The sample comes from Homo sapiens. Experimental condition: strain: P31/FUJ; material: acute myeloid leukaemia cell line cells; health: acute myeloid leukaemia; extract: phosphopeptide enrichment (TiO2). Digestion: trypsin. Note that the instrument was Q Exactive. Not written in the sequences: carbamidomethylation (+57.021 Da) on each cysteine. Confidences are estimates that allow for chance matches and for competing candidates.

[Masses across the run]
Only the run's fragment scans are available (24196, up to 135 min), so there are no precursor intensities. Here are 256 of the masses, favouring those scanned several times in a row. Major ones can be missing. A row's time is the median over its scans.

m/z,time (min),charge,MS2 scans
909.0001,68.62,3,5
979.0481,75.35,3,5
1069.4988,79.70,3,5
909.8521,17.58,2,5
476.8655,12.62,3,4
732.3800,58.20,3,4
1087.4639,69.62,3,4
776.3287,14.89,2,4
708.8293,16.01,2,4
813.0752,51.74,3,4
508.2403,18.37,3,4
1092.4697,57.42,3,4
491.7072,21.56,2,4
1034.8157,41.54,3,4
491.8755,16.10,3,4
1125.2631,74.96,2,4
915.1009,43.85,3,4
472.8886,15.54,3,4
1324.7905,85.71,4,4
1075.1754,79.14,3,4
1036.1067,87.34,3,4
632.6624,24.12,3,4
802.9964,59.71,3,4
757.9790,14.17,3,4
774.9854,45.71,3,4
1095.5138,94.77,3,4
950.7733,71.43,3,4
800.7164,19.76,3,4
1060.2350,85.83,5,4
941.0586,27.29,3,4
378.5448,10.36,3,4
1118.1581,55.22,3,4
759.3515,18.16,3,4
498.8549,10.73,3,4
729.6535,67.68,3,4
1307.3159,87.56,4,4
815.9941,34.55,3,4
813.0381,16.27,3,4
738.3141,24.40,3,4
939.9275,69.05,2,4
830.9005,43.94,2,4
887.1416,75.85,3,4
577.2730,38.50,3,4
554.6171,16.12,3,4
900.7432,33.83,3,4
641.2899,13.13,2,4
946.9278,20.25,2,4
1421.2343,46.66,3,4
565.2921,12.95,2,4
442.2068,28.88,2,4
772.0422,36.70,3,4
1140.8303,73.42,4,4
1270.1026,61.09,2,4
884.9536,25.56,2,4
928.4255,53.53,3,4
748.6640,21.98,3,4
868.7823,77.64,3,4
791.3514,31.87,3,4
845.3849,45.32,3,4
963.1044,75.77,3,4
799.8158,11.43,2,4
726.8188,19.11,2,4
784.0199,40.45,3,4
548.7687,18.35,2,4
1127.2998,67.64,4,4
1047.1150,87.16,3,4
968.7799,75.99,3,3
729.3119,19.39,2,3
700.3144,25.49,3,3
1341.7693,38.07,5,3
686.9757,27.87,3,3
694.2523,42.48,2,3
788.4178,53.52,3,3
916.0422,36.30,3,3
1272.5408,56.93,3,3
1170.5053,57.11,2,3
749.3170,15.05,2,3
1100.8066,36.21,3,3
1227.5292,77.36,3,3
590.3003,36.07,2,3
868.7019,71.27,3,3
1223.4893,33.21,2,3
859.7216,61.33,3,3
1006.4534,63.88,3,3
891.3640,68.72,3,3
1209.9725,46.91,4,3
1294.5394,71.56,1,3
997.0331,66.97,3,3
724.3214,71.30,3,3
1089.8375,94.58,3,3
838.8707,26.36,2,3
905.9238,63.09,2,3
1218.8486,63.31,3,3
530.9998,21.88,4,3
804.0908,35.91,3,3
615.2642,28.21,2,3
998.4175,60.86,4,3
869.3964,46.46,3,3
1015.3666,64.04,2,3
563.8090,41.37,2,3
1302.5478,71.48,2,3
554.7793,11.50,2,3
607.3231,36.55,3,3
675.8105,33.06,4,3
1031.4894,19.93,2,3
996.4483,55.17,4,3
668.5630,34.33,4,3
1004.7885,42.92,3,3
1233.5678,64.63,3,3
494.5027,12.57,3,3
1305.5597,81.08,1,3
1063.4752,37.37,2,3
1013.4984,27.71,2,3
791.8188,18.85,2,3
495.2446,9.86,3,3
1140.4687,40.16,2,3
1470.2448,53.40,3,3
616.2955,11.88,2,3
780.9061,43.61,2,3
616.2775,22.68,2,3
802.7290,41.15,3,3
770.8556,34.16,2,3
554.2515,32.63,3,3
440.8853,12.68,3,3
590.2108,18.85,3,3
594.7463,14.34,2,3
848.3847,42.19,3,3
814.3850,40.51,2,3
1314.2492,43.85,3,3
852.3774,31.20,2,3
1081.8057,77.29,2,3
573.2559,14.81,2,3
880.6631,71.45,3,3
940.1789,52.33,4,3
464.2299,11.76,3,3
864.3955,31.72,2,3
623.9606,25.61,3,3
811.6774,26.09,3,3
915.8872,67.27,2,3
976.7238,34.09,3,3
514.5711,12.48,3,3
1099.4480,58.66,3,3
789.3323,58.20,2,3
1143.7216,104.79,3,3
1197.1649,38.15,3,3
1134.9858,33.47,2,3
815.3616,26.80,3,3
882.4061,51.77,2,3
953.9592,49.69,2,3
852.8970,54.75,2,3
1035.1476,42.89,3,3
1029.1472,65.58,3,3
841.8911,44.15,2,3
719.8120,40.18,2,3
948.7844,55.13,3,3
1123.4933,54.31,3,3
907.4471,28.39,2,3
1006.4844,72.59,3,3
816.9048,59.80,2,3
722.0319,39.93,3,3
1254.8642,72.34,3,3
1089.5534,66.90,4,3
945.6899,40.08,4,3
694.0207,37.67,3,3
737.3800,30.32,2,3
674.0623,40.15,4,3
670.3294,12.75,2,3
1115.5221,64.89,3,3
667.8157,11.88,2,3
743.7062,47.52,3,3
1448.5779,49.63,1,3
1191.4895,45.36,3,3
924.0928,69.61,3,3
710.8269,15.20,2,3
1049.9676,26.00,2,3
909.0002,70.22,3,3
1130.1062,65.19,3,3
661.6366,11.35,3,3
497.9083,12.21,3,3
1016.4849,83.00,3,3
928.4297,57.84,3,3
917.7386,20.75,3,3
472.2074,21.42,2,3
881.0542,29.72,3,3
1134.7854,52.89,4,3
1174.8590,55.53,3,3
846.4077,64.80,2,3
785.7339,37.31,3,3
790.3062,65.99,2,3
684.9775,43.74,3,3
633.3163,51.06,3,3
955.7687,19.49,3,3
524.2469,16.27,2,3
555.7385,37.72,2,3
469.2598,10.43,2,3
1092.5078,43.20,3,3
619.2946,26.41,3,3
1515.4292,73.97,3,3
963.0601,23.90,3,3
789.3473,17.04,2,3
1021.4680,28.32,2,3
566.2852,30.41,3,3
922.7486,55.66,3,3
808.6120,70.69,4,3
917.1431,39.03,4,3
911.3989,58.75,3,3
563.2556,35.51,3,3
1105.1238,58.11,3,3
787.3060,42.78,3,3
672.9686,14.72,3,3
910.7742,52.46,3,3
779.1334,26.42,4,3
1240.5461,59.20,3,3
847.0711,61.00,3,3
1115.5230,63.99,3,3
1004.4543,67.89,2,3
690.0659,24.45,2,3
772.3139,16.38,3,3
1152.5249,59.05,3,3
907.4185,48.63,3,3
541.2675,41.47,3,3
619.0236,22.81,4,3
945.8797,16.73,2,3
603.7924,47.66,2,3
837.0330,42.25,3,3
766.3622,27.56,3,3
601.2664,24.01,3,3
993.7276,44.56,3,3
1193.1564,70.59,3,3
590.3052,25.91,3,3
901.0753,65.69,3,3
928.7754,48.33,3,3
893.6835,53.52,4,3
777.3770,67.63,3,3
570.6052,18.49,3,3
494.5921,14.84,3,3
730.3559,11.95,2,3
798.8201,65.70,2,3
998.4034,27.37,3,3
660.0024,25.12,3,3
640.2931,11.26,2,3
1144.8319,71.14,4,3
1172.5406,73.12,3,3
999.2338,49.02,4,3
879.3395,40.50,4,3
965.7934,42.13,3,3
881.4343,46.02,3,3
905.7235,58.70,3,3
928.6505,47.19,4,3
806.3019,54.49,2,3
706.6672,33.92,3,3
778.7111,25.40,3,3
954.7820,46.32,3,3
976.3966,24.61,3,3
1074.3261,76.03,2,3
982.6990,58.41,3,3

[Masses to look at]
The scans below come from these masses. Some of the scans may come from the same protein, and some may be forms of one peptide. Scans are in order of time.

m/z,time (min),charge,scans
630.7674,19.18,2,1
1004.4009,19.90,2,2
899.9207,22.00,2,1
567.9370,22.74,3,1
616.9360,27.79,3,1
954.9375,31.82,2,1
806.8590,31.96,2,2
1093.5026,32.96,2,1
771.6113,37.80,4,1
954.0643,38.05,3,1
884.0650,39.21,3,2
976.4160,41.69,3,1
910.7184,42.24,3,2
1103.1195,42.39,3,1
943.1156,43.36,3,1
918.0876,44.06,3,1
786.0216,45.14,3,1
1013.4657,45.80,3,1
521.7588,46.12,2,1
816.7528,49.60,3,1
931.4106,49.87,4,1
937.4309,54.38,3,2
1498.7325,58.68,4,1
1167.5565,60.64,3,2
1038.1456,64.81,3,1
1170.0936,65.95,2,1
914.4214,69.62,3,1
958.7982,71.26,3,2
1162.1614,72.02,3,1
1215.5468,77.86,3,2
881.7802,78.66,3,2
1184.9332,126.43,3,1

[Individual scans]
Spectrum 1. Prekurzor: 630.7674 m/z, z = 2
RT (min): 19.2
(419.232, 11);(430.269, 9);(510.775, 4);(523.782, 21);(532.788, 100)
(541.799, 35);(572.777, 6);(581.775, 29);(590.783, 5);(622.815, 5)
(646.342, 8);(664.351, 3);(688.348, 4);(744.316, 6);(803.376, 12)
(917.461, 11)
Peak labels: 688.348 b6 | 803.376 b7 | 581.775 p-H3PO4 2+
Putative peptide: RASMLEDS[Phospho]GSK
Probability correct: 0.30
Could also be: RASMLEDSGS[Phospho]K (0.20)
Localization is not certain.
From: Transcription factor E2F8 (E2F8, A0AVK6), if the peptide is right

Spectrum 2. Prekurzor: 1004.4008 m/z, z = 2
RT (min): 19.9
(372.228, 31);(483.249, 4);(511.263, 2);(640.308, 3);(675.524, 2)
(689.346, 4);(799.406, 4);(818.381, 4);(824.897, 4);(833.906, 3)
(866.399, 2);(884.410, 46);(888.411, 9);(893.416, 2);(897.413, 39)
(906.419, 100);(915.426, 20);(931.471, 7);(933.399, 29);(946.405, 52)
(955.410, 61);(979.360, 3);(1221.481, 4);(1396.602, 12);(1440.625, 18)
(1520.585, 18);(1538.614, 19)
Peak labels: 372.228 y3 | 689.346 y6 | 818.381 y7 | 931.471 y8 | 483.249 y4-H2O | 511.263 b5-H3PO4 | 640.308 b6-H3PO4 | 979.360 b9-H3PO4 | 1221.481 b11-H3PO4 | 1538.614 b14-H3PO4 | 955.410 p-H3PO4 2+
Putative peptide: S[Phospho]RPTSEGS[Phospho]DIESTEPQK
Probability correct: 0.50
Could also be: SRPTS[Phospho]EGS[Phospho]DIESTEPQK (0.30); SRPT[Phospho]SEGS[Phospho]DIESTEPQK (0.10)
Localization is not certain.
From: La-related protein 7 (LARP7, Q4G0J3)

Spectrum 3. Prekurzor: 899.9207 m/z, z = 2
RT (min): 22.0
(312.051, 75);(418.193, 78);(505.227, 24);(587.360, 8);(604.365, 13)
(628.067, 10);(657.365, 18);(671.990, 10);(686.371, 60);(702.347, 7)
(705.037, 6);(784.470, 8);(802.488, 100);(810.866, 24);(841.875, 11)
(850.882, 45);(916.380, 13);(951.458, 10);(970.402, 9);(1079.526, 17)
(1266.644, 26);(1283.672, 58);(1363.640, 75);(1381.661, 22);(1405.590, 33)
Peak labels: 418.193 y4 | 505.227 y5 | 1405.590 y13 | 951.458 b9 | 1079.526 b10 | 1381.661 b13 | 657.365 b7-H3PO4 | 1283.672 b13-H3PO4 | 1363.640 b13-H2O
Putative peptide: KPPAPPS[Phospho]PVQSQSPSTN
Probability correct: 0.90
Could also be: -
From: Serine/arginine repetitive matrix protein 1 (SRRM1, Q8IYB3)

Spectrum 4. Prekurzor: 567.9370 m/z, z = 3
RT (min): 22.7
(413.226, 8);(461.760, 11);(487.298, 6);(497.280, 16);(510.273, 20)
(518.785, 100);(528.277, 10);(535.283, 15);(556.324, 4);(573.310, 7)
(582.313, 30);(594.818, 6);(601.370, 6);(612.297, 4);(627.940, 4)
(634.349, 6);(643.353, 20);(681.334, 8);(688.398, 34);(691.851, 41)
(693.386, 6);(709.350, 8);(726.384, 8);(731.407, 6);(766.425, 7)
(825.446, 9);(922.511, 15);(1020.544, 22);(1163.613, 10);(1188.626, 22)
Peak labels: 601.370 y5 | 688.398 y6 | 825.446 y7 | 413.226 y7 2+ | 922.511 y8 | 461.760 y8 2+ | 1163.613 y11 | 582.313 y11 2+ | 573.310 y11-H2O 2+ | 681.334 y13-H3PO4 2+ | 535.283 p-H3PO4 3+
Putative peptide: KNS[Phospho]EPGSPHSLEALR
Probability correct: 0.80
Could also be: KNSEPGS[Phospho]PHSLEALR (0.10)
Localization is not certain.
From: Isoform 2 of Long-chain-fatty-acid--CoA ligase 5 (ACSL5, Q9ULC5-3)

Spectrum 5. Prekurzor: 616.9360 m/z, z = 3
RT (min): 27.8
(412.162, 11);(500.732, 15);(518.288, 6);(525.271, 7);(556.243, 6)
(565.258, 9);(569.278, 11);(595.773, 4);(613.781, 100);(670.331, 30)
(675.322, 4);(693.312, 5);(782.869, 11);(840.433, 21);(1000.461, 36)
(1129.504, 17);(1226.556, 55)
Peak labels: 569.278 y4 | 670.331 y5 | 840.433 y7 | 1000.461 y8 | 500.732 y8 2+ | 1129.504 y9 | 565.258 y9 2+ | 1226.556 y10 | 613.781 y10 2+ | 782.869 y13-H2O 2+ | 525.271 b5-H3PO4
Putative peptide: S[Phospho]VENLPECGITHEQR
Probability correct: 0.90
Could also be: -
From: Phosphatidylinositol 4-kinase beta (PI4KB, Q9UBF8)

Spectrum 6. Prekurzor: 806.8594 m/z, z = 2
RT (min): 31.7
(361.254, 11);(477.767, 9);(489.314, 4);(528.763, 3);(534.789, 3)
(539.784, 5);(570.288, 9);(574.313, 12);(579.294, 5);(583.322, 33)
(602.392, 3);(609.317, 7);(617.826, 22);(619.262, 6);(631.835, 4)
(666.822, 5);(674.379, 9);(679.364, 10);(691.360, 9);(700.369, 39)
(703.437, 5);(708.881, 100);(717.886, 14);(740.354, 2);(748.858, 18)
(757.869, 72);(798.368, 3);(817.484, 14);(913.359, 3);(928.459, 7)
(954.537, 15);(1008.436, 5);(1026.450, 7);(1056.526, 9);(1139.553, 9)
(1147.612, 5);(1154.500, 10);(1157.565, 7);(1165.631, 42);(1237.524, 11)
Peak labels: 602.392 y5 | 703.437 y6 | 817.484 y7 | 954.537 y8 | 477.767 y8 2+ | 534.789 y9 2+ | 1165.631 y10 | 583.322 y10 2+ | 666.822 y11 2+ | 1147.612 y10-H2O | 574.313 y10-H2O 2+ | 617.826 y11-H3PO4 2+ | 674.379 y12-H3PO4 2+ | 913.359 b8-H3PO4 | 1026.450 b9-H3PO4 | 1154.500 b10-H3PO4 | 757.869 p-H3PO4 2+
Putative peptide: S[Phospho]LS[Phospho]PNHNTLQTLK
Probability correct: 0.99
Could also be: -
From: E3 ubiquitin-protein ligase MYCBP2 (MYCBP2, O75592)

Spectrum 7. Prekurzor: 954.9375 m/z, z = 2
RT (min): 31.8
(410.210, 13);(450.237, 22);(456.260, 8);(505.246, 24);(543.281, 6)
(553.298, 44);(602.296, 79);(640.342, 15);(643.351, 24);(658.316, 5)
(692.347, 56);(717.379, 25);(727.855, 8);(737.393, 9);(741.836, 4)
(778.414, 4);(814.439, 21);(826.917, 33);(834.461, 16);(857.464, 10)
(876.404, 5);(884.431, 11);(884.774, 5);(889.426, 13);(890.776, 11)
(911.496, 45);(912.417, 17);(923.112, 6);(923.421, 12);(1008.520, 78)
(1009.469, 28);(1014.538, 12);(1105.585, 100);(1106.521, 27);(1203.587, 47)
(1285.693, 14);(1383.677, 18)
Peak labels: 912.417 y8 | 1009.469 y9 | 505.246 y9 2+ | 1106.521 y10 | 1203.587 y11 | 602.296 y11 2+ | 814.439 y8-H3PO4 | 911.496 y9-H3PO4 | 456.260 y9-H3PO4 2+ | 1105.585 y11-H3PO4 | 553.298 y11-H3PO4 2+ | 1383.677 y13-H3PO4 | 692.347 y13-H3PO4 2+ | 727.855 y14-H3PO4 2+ | 826.917 y16-H3PO4 2+ | 410.210 b5-H2O
Putative peptide: SAPTAPT[Phospho]PPPPPPPAT[Phospho]PR
Probability correct: 0.65
Could also be: SAPT[Phospho]APTPPPPPPPAT[Phospho]PR (0.15); S[Phospho]APTAPTPPPPPPPAT[Phospho]PR (0.10)
Localization is not certain.
From: Zinc finger MYM-type protein 3 (ZMYM3, Q14202)

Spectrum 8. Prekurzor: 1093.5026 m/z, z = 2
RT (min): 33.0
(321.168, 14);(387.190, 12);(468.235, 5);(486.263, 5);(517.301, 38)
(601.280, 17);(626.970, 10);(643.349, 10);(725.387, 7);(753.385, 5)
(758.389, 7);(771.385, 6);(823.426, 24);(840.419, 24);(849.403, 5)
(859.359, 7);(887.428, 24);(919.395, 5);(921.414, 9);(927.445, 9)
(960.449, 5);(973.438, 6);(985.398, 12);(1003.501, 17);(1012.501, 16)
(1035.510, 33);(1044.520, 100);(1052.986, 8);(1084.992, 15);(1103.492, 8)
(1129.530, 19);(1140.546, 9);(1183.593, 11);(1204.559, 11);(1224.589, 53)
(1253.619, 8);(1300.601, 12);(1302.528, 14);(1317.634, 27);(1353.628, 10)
Peak labels: 517.301 y5 | 985.398 y9 | 1302.528 y12 | 387.190 b3 | 486.263 b4 | 601.280 b5 | 771.385 b7 | 643.349 y7-H3PO4 | 887.428 y9-H3PO4 | 921.414 y9-CH4SO | 1103.492 y11-H3PO4 | 1204.559 y12-H3PO4 | 1317.634 y13-H3PO4 | 753.385 b7-H2O | 1183.593 b11-H2O | 1044.520 p-H3PO4 2+ | 1084.992 p-NH3 2+
Putative peptide: EKEVDGLLTSEPM[Oxidation]GS[Phospho]PVSSK
Probability correct: 0.90
Could also be: -
From: Ataxin-2-like protein (ATXN2L, Q8WWM7)

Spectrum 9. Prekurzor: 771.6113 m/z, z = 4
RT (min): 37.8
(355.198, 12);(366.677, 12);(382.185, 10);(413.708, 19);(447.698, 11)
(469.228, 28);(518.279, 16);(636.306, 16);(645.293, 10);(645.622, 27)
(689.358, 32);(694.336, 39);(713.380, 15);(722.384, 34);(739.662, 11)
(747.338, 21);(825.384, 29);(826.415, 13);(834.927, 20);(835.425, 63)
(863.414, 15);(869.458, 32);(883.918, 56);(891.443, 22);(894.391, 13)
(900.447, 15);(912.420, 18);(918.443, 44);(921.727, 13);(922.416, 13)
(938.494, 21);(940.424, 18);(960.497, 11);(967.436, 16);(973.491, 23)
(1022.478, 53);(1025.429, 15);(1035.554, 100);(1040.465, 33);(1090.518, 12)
Peak labels: 713.380 y6 | 938.494 y8 | 1035.554 y9 | 518.279 y9 2+ | 1022.478 y17 2+ | 382.185 b3 | 469.228 b4 | 694.336 b6 | 825.384 b7 | 912.420 b8 | 1040.465 b9 | 355.198 y3-NH3 | 940.424 y16-NH3 2+ | 973.491 y17-H3PO4 2+ | 894.391 b8-H2O | 447.698 b8-H2O 2+
Putative peptide: MIHSPQMSQFQSLTHQS[Phospho]PPQQNVQPK
Probability correct: 0.70
Could also be: MIHSPQMSQFQS[Phospho]LTHQSPPQQNVQPK (0.10); MIHSPQMSQFQSLT[Phospho]HQSPPQQNVQPK (0.05)
Localization is not certain.
From: Bromodomain-containing protein 4 (BRD4, O60885)

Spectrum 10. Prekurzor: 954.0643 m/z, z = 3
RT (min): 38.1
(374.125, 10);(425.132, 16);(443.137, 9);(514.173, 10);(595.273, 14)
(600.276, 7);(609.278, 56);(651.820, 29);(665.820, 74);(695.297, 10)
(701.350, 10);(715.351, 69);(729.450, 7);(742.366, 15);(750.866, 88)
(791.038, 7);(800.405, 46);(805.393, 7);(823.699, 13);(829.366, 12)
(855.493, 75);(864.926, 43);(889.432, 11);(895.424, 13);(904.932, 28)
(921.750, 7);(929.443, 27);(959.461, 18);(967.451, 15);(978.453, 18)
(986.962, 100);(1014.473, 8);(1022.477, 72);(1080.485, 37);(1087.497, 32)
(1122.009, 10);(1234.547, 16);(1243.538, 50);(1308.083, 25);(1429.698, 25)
Peak labels: 695.297 b7 | 1080.485 b11 | 609.278 b12 2+ | 665.820 b13 2+ | 1429.698 b14 | 715.351 b14 2+ | 750.866 b15 2+ | 800.405 b16 2+ | 864.926 b17 2+ | 929.443 b18 2+ | 986.962 b19 2+ | 1022.477 b20 2+ | 600.276 b12-H2O 2+ | 742.366 b15-NH3 2+ | 978.453 b19-NH3 2+ | 1243.538 b24-H3PO4 2+
Putative peptide: CGSGPVHISGQHLVAVEEDAES[Phospho]EDEE
Probability correct: 0.99
Could also be: -
From: Nucleophosmin (NPM1, P06748)

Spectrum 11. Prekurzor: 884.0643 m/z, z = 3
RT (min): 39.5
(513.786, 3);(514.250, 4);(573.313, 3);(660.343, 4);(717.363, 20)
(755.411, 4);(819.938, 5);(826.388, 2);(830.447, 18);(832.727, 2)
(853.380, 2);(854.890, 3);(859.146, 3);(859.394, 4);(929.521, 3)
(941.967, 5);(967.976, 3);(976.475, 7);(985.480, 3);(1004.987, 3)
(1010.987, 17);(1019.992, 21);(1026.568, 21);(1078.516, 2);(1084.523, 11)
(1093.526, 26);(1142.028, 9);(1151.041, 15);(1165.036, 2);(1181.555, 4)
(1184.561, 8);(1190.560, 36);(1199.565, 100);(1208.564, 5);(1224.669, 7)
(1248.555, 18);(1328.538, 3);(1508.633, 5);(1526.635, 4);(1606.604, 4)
Peak labels: 573.313 y7 | 660.343 y8 | 717.363 y9 | 830.447 y10 | 929.521 y11 | 1026.568 y12 | 513.786 y12 2+ | 1224.669 y14 | 755.411 y16 2+ | 819.938 y17 2+ | 941.967 y19 2+ | 1248.555 y24 2+ | 976.475 y20-H3PO4 2+ | 1019.992 y21-H3PO4 2+ | 1093.526 y22-H3PO4 2+ | 1151.041 y23-H3PO4 2+ | 1199.565 y24-H3PO4 2+ | 1328.538 b12-H3PO4 | 1526.635 b14-H3PO4 | 1606.604 b14-H2O
Putative peptide: GPPDFSS[Phospho]DEEREPTPVLGSGAAAAGR
Probability correct: 0.60
Could also be: GPPDFS[Phospho]SDEEREPTPVLGSGAAAAGR (0.40)
Localization is not certain.
From: Lamina-associated polypeptide 2, isoforms beta/gamma (TMPO, P42167)

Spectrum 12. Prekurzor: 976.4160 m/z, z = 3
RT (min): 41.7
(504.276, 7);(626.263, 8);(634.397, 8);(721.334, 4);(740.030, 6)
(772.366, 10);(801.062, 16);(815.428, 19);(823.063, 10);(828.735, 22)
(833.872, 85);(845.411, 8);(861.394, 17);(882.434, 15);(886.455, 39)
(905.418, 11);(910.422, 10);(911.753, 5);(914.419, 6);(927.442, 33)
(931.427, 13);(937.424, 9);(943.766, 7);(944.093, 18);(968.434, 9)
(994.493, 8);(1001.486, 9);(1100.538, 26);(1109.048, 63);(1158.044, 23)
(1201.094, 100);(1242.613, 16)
Peak labels: 504.276 y4 | 815.428 y7 | 886.455 y8 | 1001.486 y9 | 931.427 y16 2+ | 1158.044 y20 2+ | 882.434 y16-H3PO4 2+ | 1109.048 y20-H3PO4 2+ | 1201.094 y22-H3PO4 2+ | 943.766 p-H3PO4 3+ | 944.093 p-H3PO4 3+ iso1
Putative peptide: SCT[Phospho]PSPDQISHRAS[Phospho]LEDAPVDDLTR
Probability correct: 0.30
Could also be: S[Phospho]CTPSPDQISHRAS[Phospho]LEDAPVDDLTR (0.25); S[Phospho]CTPSPDQIS[Phospho]HRASLEDAPVDDLTR (0.15); SCT[Phospho]PSPDQIS[Phospho]HRASLEDAPVDDLTR (0.15)
Localization is not certain.
From: Zinc finger CCCH-type antiviral protein 1 (ZC3HAV1, Q7Z2W4)

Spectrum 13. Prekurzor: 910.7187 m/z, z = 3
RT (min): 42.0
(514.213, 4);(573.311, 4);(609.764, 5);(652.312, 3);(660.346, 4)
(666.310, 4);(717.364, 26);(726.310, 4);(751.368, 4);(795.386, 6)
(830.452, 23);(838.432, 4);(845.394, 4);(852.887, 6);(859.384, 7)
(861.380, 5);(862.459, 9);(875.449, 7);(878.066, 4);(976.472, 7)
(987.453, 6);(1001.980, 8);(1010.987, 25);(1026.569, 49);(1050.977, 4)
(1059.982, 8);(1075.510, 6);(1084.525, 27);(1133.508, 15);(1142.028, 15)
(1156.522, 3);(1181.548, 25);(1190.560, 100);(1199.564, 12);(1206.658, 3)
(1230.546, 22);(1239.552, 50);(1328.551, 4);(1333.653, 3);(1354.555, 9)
Peak labels: 573.311 y7 | 660.346 y8 | 717.364 y9 | 830.452 y10 | 1026.569 y12 | 795.386 y16 2+ | 1190.560 y13-NH3 | 1206.658 y14-H3PO4 | 875.449 y18-H3PO4 2+ | 976.472 y20-H3PO4 2+ | 1059.982 y21-H3PO4 2+ | 1133.508 y22-H3PO4 2+ | 1239.552 y24-H3PO4 2+ | 1328.551 b12-H3PO4 | 878.066 p-H3PO4 3+
Putative peptide: GPPDFS[Phospho]SDEEREPT[Phospho]PVLGSGAAAAGR
Probability correct: 0.80
Could also be: GPPDFSS[Phospho]DEEREPT[Phospho]PVLGSGAAAAGR (0.10)
Localization is not certain.
From: Lamina-associated polypeptide 2, isoforms beta/gamma (TMPO, P42167)

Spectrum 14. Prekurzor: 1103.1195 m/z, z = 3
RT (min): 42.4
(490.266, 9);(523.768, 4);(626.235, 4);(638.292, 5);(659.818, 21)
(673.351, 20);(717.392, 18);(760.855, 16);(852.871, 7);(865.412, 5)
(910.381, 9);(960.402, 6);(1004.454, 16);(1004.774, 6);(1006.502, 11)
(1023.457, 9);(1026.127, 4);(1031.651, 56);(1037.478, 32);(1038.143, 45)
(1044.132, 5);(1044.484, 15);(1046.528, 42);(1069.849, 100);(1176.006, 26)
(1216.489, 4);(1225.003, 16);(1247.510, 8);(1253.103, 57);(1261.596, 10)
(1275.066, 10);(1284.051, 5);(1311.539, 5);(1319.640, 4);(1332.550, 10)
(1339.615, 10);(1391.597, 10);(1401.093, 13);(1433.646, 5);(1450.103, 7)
Peak labels: 490.266 y4 | 717.392 y7 | 659.818 y12 2+ | 1433.646 y13 | 760.855 y14 2+ | 638.292 b11 2+ | 852.871 y16-H3PO4 2+ | 910.381 y17-H3PO4 2+ | 1225.003 y22-H3PO4 2+ | 1332.550 y24-H3PO4 2+
Putative peptide: TPLSFTNPLHS[Phospho]DDS[Phospho]DSDERNSDGAVTQNK
Probability correct: 0.60
Could also be: T[Phospho]PLSFTNPLHSDDS[Phospho]DSDERNSDGAVTQNK (0.10); TPLSFT[Phospho]NPLHSDDS[Phospho]DSDERNSDGAVTQNK (0.05); TPLSFTNPLHS[Phospho]DDSDS[Phospho]DERNSDGAVTQNK (0.05)
Localization is not certain.
From: Tyrosine-protein phosphatase non-receptor type 12 (PTPN12, Q05209), if the peptide is right

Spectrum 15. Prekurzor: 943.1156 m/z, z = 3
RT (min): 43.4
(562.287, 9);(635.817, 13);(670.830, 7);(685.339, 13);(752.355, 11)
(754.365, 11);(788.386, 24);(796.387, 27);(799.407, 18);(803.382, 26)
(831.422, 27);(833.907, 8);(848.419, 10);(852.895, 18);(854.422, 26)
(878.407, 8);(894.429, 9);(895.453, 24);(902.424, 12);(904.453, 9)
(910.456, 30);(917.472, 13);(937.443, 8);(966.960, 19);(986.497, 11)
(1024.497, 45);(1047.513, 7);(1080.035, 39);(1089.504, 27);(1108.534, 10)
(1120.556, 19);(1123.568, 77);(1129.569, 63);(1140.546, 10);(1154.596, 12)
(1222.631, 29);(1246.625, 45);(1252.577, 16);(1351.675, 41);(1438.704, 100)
Peak labels: 796.387 y7 | 895.453 y8 | 1024.497 y9 | 1123.568 y10 | 562.287 y10 2+ | 1222.631 y11 | 1351.675 y12 | 1438.704 y13 | 788.386 y14 2+ | 1080.035 y19 2+ | 1129.569 y20 2+ | 1246.625 y22 2+ | 831.422 y22 3+ | 1252.577 b11 | 852.895 b15 2+ | 902.424 b16 2+ | 1120.556 y20-H2O 2+ | 1154.596 b11-H3PO4 | 754.365 b14-H3PO4 2+ | 1047.513 b19-H3PO4 2+ | 910.456 p-H3PO4 3+ | 937.443 p-NH3 3+
Putative peptide: APS[Phospho]PHVVQENLHSEVVEVCTSSTLK
Probability correct: 0.99
Could also be: -
From: E3 ubiquitin-protein ligase MYCBP2 (MYCBP2, O75592)

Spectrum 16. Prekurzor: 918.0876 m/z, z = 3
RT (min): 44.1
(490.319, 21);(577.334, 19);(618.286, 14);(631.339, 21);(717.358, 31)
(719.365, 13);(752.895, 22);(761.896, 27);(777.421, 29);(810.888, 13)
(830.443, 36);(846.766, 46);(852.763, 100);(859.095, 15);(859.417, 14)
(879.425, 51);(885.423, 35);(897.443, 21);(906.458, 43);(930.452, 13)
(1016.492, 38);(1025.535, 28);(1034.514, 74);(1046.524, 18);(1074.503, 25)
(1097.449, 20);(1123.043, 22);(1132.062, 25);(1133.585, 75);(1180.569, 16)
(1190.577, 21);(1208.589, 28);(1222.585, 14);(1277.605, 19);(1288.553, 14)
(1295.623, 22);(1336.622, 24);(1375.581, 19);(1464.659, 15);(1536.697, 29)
Peak labels: 577.334 y5 | 777.421 y7 | 906.458 y8 | 1034.514 y9 | 1133.585 y10 | 631.339 y11 2+ | 879.425 y15 2+ | 1016.492 y9-H2O | 830.443 y15-H3PO4 2+ | 897.443 b9-H3PO4 | 810.888 b15-H3PO4 2+ | 885.423 p-H3PO4 3+
Putative peptide: EGALS[Phospho]RVSDES[Phospho]LSKVQEAESPVFK
Probability correct: 0.55
Could also be: EGALS[Phospho]RVSDESLS[Phospho]KVQEAESPVFK (0.15); EGALSRVS[Phospho]DES[Phospho]LSKVQEAESPVFK (0.10)
Localization is not certain.
From: Sodium-dependent phosphate transporter 2 (SLC20A2, Q08357)

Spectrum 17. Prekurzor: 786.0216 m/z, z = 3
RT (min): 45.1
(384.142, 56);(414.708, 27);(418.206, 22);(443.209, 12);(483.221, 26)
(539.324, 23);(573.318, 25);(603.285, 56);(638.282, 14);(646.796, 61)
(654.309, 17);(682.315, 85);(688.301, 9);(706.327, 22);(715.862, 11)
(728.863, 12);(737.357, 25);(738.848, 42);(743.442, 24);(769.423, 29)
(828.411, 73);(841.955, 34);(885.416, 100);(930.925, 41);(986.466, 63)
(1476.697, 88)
Peak labels: 418.206 y4 | 603.285 y6 | 828.411 y8 | 414.708 y8 2+ | 885.416 y9 | 443.209 y9 2+ | 986.466 y10
Putative peptide: MVLAVSDGELS[Phospho]STTGPQGQGEGR
Probability correct: 0.25
Could also be: MVLAVSDGELSS[Phospho]TTGPQGQGEGR (0.15); MVLAVS[Phospho]DGELSSTTGPQGQGEGR (0.15); MVLAVSDGELSST[Phospho]TGPQGQGEGR (0.05)
Localization is not certain.
From: Regulator of G-protein signaling 14 (RGS14, O43566), if the peptide is right

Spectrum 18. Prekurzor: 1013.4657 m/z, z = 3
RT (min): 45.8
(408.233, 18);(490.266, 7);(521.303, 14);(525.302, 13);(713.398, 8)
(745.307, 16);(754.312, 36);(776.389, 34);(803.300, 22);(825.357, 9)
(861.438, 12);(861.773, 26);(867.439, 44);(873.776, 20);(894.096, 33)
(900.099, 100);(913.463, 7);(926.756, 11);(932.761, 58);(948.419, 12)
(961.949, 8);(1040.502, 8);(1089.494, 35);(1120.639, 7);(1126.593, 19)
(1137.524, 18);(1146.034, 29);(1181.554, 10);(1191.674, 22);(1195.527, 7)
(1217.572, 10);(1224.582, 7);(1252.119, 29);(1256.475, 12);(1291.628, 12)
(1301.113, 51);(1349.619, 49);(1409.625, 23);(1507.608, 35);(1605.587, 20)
Peak labels: 776.389 y7 | 1605.587 y14 | 803.300 y14 2+ | 932.761 y28 3+ | 1507.608 y14-H3PO4 | 754.312 y14-H3PO4 2+ | 825.357 y16-H3PO4 2+ | 1089.494 y22-H3PO4 2+ | 1146.034 y23-H3PO4 2+ | 1181.554 y24-H3PO4 2+ | 1301.113 y27-H3PO4 2+ | 1349.619 y28-H3PO4 2+ | 490.266 b5-H2O
Putative peptide: ELPPAAAIGATSLVAAPHSSSS[Phospho]S[Phospho]PSKDSSR
Probability correct: 0.15
Could also be: ELPPAAAIGATSLVAAPHS[Phospho]SSSS[Phospho]PSKDSSR (0.15); ELPPAAAIGATSLVAAPHSS[Phospho]SSS[Phospho]PSKDSSR (0.15); ELPPAAAIGATSLVAAPHSSS[Phospho]SS[Phospho]PSKDSSR (0.15)
Localization is not certain.
From: GTPase-activating protein and VPS9 domain-containing protein 1 (GAPVD1, Q14C86), if the peptide is right

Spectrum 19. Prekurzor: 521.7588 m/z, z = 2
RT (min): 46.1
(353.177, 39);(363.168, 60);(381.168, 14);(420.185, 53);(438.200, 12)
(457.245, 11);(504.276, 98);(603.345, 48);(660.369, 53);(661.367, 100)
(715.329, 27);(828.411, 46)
Peak labels: 457.245 y3 | 715.329 y5 | 828.411 y6
Putative peptide: DVIEEYFK
Probability correct: 0.90
Could also be: -
From: Small ribosomal subunit protein eS12 (RPS12, P25398)

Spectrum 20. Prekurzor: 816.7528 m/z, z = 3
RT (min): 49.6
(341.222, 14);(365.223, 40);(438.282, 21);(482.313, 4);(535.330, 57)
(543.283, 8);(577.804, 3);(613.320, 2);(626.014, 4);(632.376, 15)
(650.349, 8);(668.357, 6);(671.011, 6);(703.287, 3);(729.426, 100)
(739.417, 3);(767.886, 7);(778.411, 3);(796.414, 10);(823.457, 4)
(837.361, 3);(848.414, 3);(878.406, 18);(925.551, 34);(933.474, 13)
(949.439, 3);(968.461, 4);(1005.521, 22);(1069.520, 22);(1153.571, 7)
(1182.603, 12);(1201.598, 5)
Peak labels: 341.222 y3 | 438.282 y4 | 535.330 y5 | 632.376 y6 | 729.426 y7 | 365.223 y7 2+ | 925.551 y9 | 668.357 b7-H2O | 796.414 b8-H2O | 1069.520 b11-H2O | 1182.603 b12-H2O
Putative peptide: TLSSPSLQTDGIAAT[Phospho]PVPPPPPPK
Probability correct: 0.25
Could also be: TLSS[Phospho]PSLQTDGIAATPVPPPPPPK (0.20); T[Phospho]LSSPSLQTDGIAATPVPPPPPPK (0.05); TLS[Phospho]SPSLQTDGIAATPVPPPPPPK (0.05)
Localization is not certain.
From: Dedicator of cytokinesis protein 5 (DOCK5, Q9H7D0), if the peptide is right

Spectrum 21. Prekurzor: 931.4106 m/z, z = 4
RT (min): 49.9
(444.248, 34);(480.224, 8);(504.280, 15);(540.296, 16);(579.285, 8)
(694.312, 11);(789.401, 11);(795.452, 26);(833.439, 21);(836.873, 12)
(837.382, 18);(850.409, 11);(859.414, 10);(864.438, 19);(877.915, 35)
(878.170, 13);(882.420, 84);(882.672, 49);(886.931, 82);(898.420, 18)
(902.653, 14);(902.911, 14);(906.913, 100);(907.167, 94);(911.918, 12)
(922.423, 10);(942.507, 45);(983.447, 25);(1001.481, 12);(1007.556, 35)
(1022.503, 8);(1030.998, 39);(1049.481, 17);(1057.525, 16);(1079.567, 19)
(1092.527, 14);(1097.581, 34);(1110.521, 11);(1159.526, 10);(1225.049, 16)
Peak labels: 795.452 y9 | 942.507 y10 | 1079.567 y11 | 540.296 y11 2+ | 480.224 b4 | 579.285 b5 | 694.312 b6 | 906.913 p-H3PO4 4+ | 907.167 p-H3PO4 4+ iso1
Putative peptide: HNDIVDS[Phospho]DSDAEDRGTLS[Phospho]AELTAAHFGGGGGLLHK
Probability correct: 0.10
Could also be: HNDIVDS[Phospho]DSDAEDRGTLSAELT[Phospho]AAHFGGGGGLLHK (0.10); HNDIVDS[Phospho]DS[Phospho]DAEDRGTLSAELTAAHFGGGGGLLHK (0.10); HNDIVDSDS[Phospho]DAEDRGTLS[Phospho]AELTAAHFGGGGGLLHK (0.05)
Localization is not certain.
From: Nucleolar protein 14 (NOP14, P78316), if the peptide is right

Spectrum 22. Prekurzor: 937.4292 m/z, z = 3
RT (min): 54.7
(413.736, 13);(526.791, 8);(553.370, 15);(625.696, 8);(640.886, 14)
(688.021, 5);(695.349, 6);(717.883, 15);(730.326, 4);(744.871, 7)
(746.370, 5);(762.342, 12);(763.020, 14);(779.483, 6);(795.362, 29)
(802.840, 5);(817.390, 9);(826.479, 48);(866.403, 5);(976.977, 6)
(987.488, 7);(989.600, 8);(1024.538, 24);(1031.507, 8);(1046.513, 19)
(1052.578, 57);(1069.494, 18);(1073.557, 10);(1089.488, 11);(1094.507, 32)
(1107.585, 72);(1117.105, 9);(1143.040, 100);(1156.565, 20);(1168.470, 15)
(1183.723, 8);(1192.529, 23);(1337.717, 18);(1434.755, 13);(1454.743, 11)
Peak labels: 826.479 y7 | 413.736 y7 2+ | 1052.578 y9 | 526.791 y9 2+ | 1337.717 y12 | 1434.755 y13 | 717.883 y13 2+ | 1073.557 y19 2+ | 1024.538 y19-H3PO4 2+ | 1156.565 y21-H3PO4 2+
Putative peptide: [Acetyl]-ASEAPS[Phospho]PPRS[Phospho]PPPPTSPEPELAQLR
Probability correct: 0.85
Could also be: -
From: Angiogenic factor with G patch and FHA domains 1 (AGGF1, Q8N302)

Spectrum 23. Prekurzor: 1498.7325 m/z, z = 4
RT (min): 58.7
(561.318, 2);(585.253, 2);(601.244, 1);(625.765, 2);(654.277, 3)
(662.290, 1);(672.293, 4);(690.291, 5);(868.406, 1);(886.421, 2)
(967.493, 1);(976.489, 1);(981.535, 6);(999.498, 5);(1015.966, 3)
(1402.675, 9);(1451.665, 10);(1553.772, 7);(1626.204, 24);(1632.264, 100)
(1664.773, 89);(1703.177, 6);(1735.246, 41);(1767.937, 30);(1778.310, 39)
Peak labels: none made
Putative peptide: not identified

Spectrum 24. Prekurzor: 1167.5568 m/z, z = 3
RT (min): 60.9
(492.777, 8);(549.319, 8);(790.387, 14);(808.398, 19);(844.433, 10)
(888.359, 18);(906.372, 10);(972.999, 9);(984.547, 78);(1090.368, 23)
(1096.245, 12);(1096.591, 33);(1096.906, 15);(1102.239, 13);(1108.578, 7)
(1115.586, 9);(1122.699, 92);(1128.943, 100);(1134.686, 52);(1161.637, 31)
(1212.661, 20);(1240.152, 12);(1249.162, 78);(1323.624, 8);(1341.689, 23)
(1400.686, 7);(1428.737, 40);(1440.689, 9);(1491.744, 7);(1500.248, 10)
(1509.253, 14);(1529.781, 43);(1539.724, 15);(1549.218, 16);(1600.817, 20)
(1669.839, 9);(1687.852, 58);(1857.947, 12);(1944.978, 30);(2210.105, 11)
Peak labels: 984.547 y8 | 492.777 y8 2+ | 549.319 y9 2+ | 1212.661 y10 | 1341.689 y11 | 1428.737 y12 | 1529.781 y13 | 1600.817 y14 | 1687.852 y15 | 844.433 y15 2+ | 1857.947 y17 | 1944.978 y18 | 972.999 y18 2+ | 1115.586 y21 2+ | 1249.162 y24 2+ | 1669.839 y15-H2O | 1240.152 y24-H2O 2+ | 906.372 b8-H3PO4
Putative peptide: EVSS[Phospho]RPST[Phospho]PGLSVVSGISATSEDIPNKIEDLR
Probability correct: 0.25
Could also be: EVS[Phospho]SRPST[Phospho]PGLSVVSGISATSEDIPNKIEDLR (0.25); EVSSRPS[Phospho]T[Phospho]PGLSVVSGISATSEDIPNKIEDLR (0.10); EVS[Phospho]S[Phospho]RPSTPGLSVVSGISATSEDIPNKIEDLR (0.10)
Localization is not certain.
From: GTPase-activating protein and VPS9 domain-containing protein 1 (GAPVD1, Q14C86), if the peptide is right

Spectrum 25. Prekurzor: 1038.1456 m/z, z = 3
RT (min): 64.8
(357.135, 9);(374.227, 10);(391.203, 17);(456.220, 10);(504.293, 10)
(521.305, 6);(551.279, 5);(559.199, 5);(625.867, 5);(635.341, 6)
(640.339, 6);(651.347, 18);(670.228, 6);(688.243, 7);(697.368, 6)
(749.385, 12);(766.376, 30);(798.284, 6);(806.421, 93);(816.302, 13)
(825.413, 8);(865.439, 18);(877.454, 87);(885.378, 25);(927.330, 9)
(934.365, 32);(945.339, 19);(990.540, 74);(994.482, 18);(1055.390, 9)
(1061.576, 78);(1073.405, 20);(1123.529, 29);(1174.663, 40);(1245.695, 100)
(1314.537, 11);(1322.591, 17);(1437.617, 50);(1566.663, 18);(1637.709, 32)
Peak labels: 521.305 y4 | 635.341 y5 | 749.385 y6 | 806.421 y7 | 877.454 y8 | 990.540 y9 | 1061.576 y10 | 1174.663 y11 | 1245.695 y12 | 559.199 b6-H3PO4 | 688.243 b7-H3PO4 | 816.302 b8-H3PO4 | 945.339 b9-H3PO4 | 1073.405 b11-H3PO4 | 1314.537 b14-H3PO4 | 456.220 int NQNV
Putative peptide: T[Phospho]SGSDEEQEGAGAINQNVALAIAGNNFNLK
Probability correct: 0.35
Could also be: TSGS[Phospho]DEEQEGAGAINQNVALAIAGNNFNLK (0.35); TS[Phospho]GSDEEQEGAGAINQNVALAIAGNNFNLK (0.25)
Localization is not certain.
From: Dedicator of cytokinesis protein 8 (DOCK8, Q8NF50)

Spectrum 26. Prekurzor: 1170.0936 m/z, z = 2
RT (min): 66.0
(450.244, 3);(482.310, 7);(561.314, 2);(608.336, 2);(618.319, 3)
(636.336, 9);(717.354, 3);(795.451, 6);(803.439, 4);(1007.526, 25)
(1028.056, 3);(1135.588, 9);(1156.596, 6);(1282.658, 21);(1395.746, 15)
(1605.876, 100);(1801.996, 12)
Peak labels: 482.310 y4 | 795.451 y7 | 1007.526 y9 | 1135.588 y10 | 1282.658 y11 | 1395.746 y12 | 1605.876 y14 | 803.439 y14 2+ | 1801.996 y16 | 1028.056 y19-H3PO4 2+ | 636.336 b7-H3PO4
Putative peptide: SVS[Phospho]PSPVPLLFQPDQNAPPIR
Probability correct: 0.55
Could also be: SVSPS[Phospho]PVPLLFQPDQNAPPIR (0.30)
Localization is not certain.
From: Isoform 2 of Kinesin-like protein KIF23 (KIF23, Q02241-2) (or a close relative)

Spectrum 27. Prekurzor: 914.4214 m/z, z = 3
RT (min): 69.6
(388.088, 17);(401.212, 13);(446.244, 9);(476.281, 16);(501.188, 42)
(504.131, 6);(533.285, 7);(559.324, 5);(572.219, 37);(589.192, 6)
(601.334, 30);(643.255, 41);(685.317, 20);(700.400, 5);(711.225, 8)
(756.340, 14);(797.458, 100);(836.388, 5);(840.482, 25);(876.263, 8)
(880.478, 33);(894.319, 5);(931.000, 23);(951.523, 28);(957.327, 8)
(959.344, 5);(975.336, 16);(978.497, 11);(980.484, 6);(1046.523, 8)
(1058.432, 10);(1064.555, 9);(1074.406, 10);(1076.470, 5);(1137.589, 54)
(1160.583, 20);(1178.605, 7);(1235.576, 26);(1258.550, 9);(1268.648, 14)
Peak labels: 401.212 y3 | 601.334 y5 | 700.400 y6 | 797.458 y7 | 1235.576 y11 | 1076.470 b10 | 951.523 y9-H3PO4 | 1137.589 y11-H3PO4 | 1268.648 y12-H3PO4 | 931.000 y18-H3PO4 2+ | 685.317 b7-H3PO4 | 978.497 b10-H3PO4 | 1178.605 b12-H3PO4
Putative peptide: TNSAEVT[Phospho]PPVLSVMGEAT[Phospho]PVSIEPR
Probability correct: 0.45
Could also be: TNS[Phospho]AEVTPPVLSVMGEAT[Phospho]PVSIEPR (0.25); T[Phospho]NSAEVTPPVLSVMGEAT[Phospho]PVSIEPR (0.20)
Localization is not certain.
From: Mitotic deacetylase-associated SANT domain protein (MIDEAS, Q6PJG2)

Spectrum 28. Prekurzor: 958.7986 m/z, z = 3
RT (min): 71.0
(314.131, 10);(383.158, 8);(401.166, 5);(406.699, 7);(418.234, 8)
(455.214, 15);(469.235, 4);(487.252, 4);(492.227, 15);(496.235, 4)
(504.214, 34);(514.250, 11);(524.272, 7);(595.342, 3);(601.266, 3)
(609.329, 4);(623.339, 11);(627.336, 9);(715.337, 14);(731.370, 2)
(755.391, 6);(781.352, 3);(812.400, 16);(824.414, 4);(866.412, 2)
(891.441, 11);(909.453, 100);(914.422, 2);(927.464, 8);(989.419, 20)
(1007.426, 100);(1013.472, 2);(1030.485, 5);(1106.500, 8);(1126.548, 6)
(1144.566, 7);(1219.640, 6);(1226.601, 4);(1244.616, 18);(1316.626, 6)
Peak labels: none made
Putative peptide: unassigned

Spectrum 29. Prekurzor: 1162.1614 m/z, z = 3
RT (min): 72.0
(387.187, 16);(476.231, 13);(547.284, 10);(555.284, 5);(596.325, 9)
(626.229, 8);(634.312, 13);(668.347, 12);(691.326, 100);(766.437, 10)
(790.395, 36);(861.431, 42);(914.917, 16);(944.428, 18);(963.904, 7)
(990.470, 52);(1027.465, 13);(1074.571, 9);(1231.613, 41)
Peak labels: 476.231 y4 | 634.312 y6 | 691.326 y7 | 790.395 y8 | 861.431 y9 | 990.470 y10 | 1231.613 y13 | 387.187 y3-H2O | 914.917 y19-NH3 2+ | 766.437 b8-H3PO4
Putative peptide: NVLSS[Phospho]LAVYAEDS[Phospho]EPESDGEAGIEAVGSAAEEK selected as M+1
Probability correct: 0.15
Could also be: NVLS[Phospho]SLAVYAEDS[Phospho]EPESDGEAGIEAVGSAAEEK selected as M+1 (0.15); NVLSS[Phospho]LAVYAEDSEPES[Phospho]DGEAGIEAVGSAAEEK selected as M+1 (0.15); NVLS[Phospho]SLAVYAEDSEPES[Phospho]DGEAGIEAVGSAAEEK selected as M+1 (0.15)
Localization is not certain.
From: SAP30-binding protein (SAP30BP, Q9UHR5), if the peptide is right

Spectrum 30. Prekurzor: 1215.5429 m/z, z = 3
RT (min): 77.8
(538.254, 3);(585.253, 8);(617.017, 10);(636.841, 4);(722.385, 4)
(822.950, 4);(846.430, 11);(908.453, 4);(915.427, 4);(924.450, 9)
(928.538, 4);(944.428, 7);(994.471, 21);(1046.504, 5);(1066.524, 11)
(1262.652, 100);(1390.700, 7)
Peak labels: none made
Putative peptide: not identified

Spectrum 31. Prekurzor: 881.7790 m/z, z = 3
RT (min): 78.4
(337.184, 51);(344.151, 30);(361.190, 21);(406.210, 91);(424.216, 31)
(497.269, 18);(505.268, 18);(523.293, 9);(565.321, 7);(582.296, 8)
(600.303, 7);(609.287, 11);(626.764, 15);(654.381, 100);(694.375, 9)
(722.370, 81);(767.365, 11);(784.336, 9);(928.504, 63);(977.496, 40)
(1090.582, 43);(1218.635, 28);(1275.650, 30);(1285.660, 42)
Peak labels: none made
Putative peptide: unknown

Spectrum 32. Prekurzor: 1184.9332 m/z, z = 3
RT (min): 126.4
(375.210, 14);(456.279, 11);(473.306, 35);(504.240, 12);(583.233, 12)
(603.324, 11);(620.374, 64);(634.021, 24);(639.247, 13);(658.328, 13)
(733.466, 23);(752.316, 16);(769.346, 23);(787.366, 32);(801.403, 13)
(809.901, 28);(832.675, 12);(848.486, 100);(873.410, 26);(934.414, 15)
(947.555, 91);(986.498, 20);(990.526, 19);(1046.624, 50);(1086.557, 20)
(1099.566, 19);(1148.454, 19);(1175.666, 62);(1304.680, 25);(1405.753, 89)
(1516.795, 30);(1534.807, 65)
Peak labels: 473.306 y4 | 620.374 y5 | 733.466 y6 | 848.486 y7 | 947.555 y8 | 1046.624 y9 | 1175.666 y10 | 1405.753 y12 | 1534.807 y13 | 787.366 b8 | 934.414 b9 | 456.279 y4-NH3 | 1516.795 y13-H2O | 769.346 b8-H2O | 1148.454 b11-NH3
Putative peptide: DGSQQTGIFCALLNLLESAETEEVVDIFQVVK
Probability correct: 0.90
Could also be: -
From: Receptor-type tyrosine-protein phosphatase C (PTPRC, P08575)

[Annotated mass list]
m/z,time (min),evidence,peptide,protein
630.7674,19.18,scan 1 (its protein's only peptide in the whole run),RASMLEDS[Phospho]GSK (only a guess),"E2F8, if the peptide is right (rests on one peptide)"
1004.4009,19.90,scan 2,S[Phospho]RPTSEGS[Phospho]DIESTEPQK (site uncertain),LARP7
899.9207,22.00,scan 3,KPPAPPS[Phospho]PVQSQSPSTN,SRRM1
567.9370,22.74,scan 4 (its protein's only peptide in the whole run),KNS[Phospho]EPGSPHSLEALR (site uncertain),ACSL5 (rests on one peptide)
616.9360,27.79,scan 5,S[Phospho]VENLPECGITHEQR,PI4KB
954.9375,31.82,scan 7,SAPTAPT[Phospho]PPPPPPPAT[Phospho]PR (site uncertain),ZMYM3
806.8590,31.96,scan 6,S[Phospho]LS[Phospho]PNHNTLQTLK,MYCBP2
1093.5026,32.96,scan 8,EKEVDGLLTSEPM[Oxidation]GS[Phospho]PVSSK,ATXN2L
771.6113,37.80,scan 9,MIHSPQMSQFQSLTHQS[Phospho]PPQQNVQPK (site uncertain),BRD4
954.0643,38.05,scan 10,CGSGPVHISGQHLVAVEEDAES[Phospho]EDEE,NPM1
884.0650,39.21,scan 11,GPPDFSS[Phospho]DEEREPTPVLGSGAAAAGR (site uncertain),TMPO
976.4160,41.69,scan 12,SCT[Phospho]PSPDQISHRAS[Phospho]LEDAPVDDLTR (site uncertain),ZC3HAV1
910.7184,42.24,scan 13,GPPDFS[Phospho]SDEEREPT[Phospho]PVLGSGAAAAGR (site uncertain),TMPO
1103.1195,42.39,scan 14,TPLSFTNPLHS[Phospho]DDS[Phospho]DSDERNSDGAVTQNK (uncertain),"PTPN12, if the peptide is right"
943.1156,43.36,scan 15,APS[Phospho]PHVVQENLHSEVVEVCTSSTLK,MYCBP2
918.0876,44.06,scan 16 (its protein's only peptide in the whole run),EGALS[Phospho]RVSDES[Phospho]LSKVQEAESPVFK (site uncertain),SLC20A2 (rests on one peptide)
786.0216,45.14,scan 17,MVLAVSDGELS[Phospho]STTGPQGQGEGR (only a guess),"RGS14, if the peptide is right"
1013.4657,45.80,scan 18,ELPPAAAIGATSLVAAPHSSSS[Phospho]S[Phospho]PSKDSSR (only a guess),"GAPVD1, if the peptide is right"
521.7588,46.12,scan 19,DVIEEYFK,RPS12
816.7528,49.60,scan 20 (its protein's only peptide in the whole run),TLSSPSLQTDGIAAT[Phospho]PVPPPPPPK (only a guess),"DOCK5, if the peptide is right (rests on one peptide)"
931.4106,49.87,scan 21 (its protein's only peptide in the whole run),HNDIVDS[Phospho]DSDAEDRGTLS[Phospho]AELTAAHFGGGGGLLHK (only a guess),"NOP14, if the peptide is right (rests on one peptide)"
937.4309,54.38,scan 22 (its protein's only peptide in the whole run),[Acetyl]-ASEAPS[Phospho]PPRS[Phospho]PPPPTSPEPELAQLR,AGGF1 (rests on one peptide)
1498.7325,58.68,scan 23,unassigned,-
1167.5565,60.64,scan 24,EVSS[Phospho]RPST[Phospho]PGLSVVSGISATSEDIPNKIEDLR (only a guess),"GAPVD1, if the peptide is right"
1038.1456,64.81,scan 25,T[Phospho]SGSDEEQEGAGAINQNVALAIAGNNFNLK (site uncertain),DOCK8
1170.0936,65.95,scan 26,SVS[Phospho]PSPVPLLFQPDQNAPPIR (site uncertain),KIF23 (or a close relative)
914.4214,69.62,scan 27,TNSAEVT[Phospho]PPVLSVMGEAT[Phospho]PVSIEPR (site uncertain),MIDEAS
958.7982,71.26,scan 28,unassigned,-
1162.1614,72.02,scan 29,NVLSS[Phospho]LAVYAEDS[Phospho]EPESDGEAGIEAVGSAAEEK selected as M+1 (only a guess),"SAP30BP, if the peptide is right"
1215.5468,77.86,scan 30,unassigned,-
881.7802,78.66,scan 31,unassigned,-
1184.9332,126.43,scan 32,DGSQQTGIFCALLNLLESAETEEVVDIFQVVK,PTPRC

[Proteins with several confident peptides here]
- Scans 6 and 15: 2 peptides of E3 ubiquitin-protein ligase MYCBP2 (MYCBP2, O75592). These scans cover residues 2787-2799 and 2918-2942 of its 4678 residues.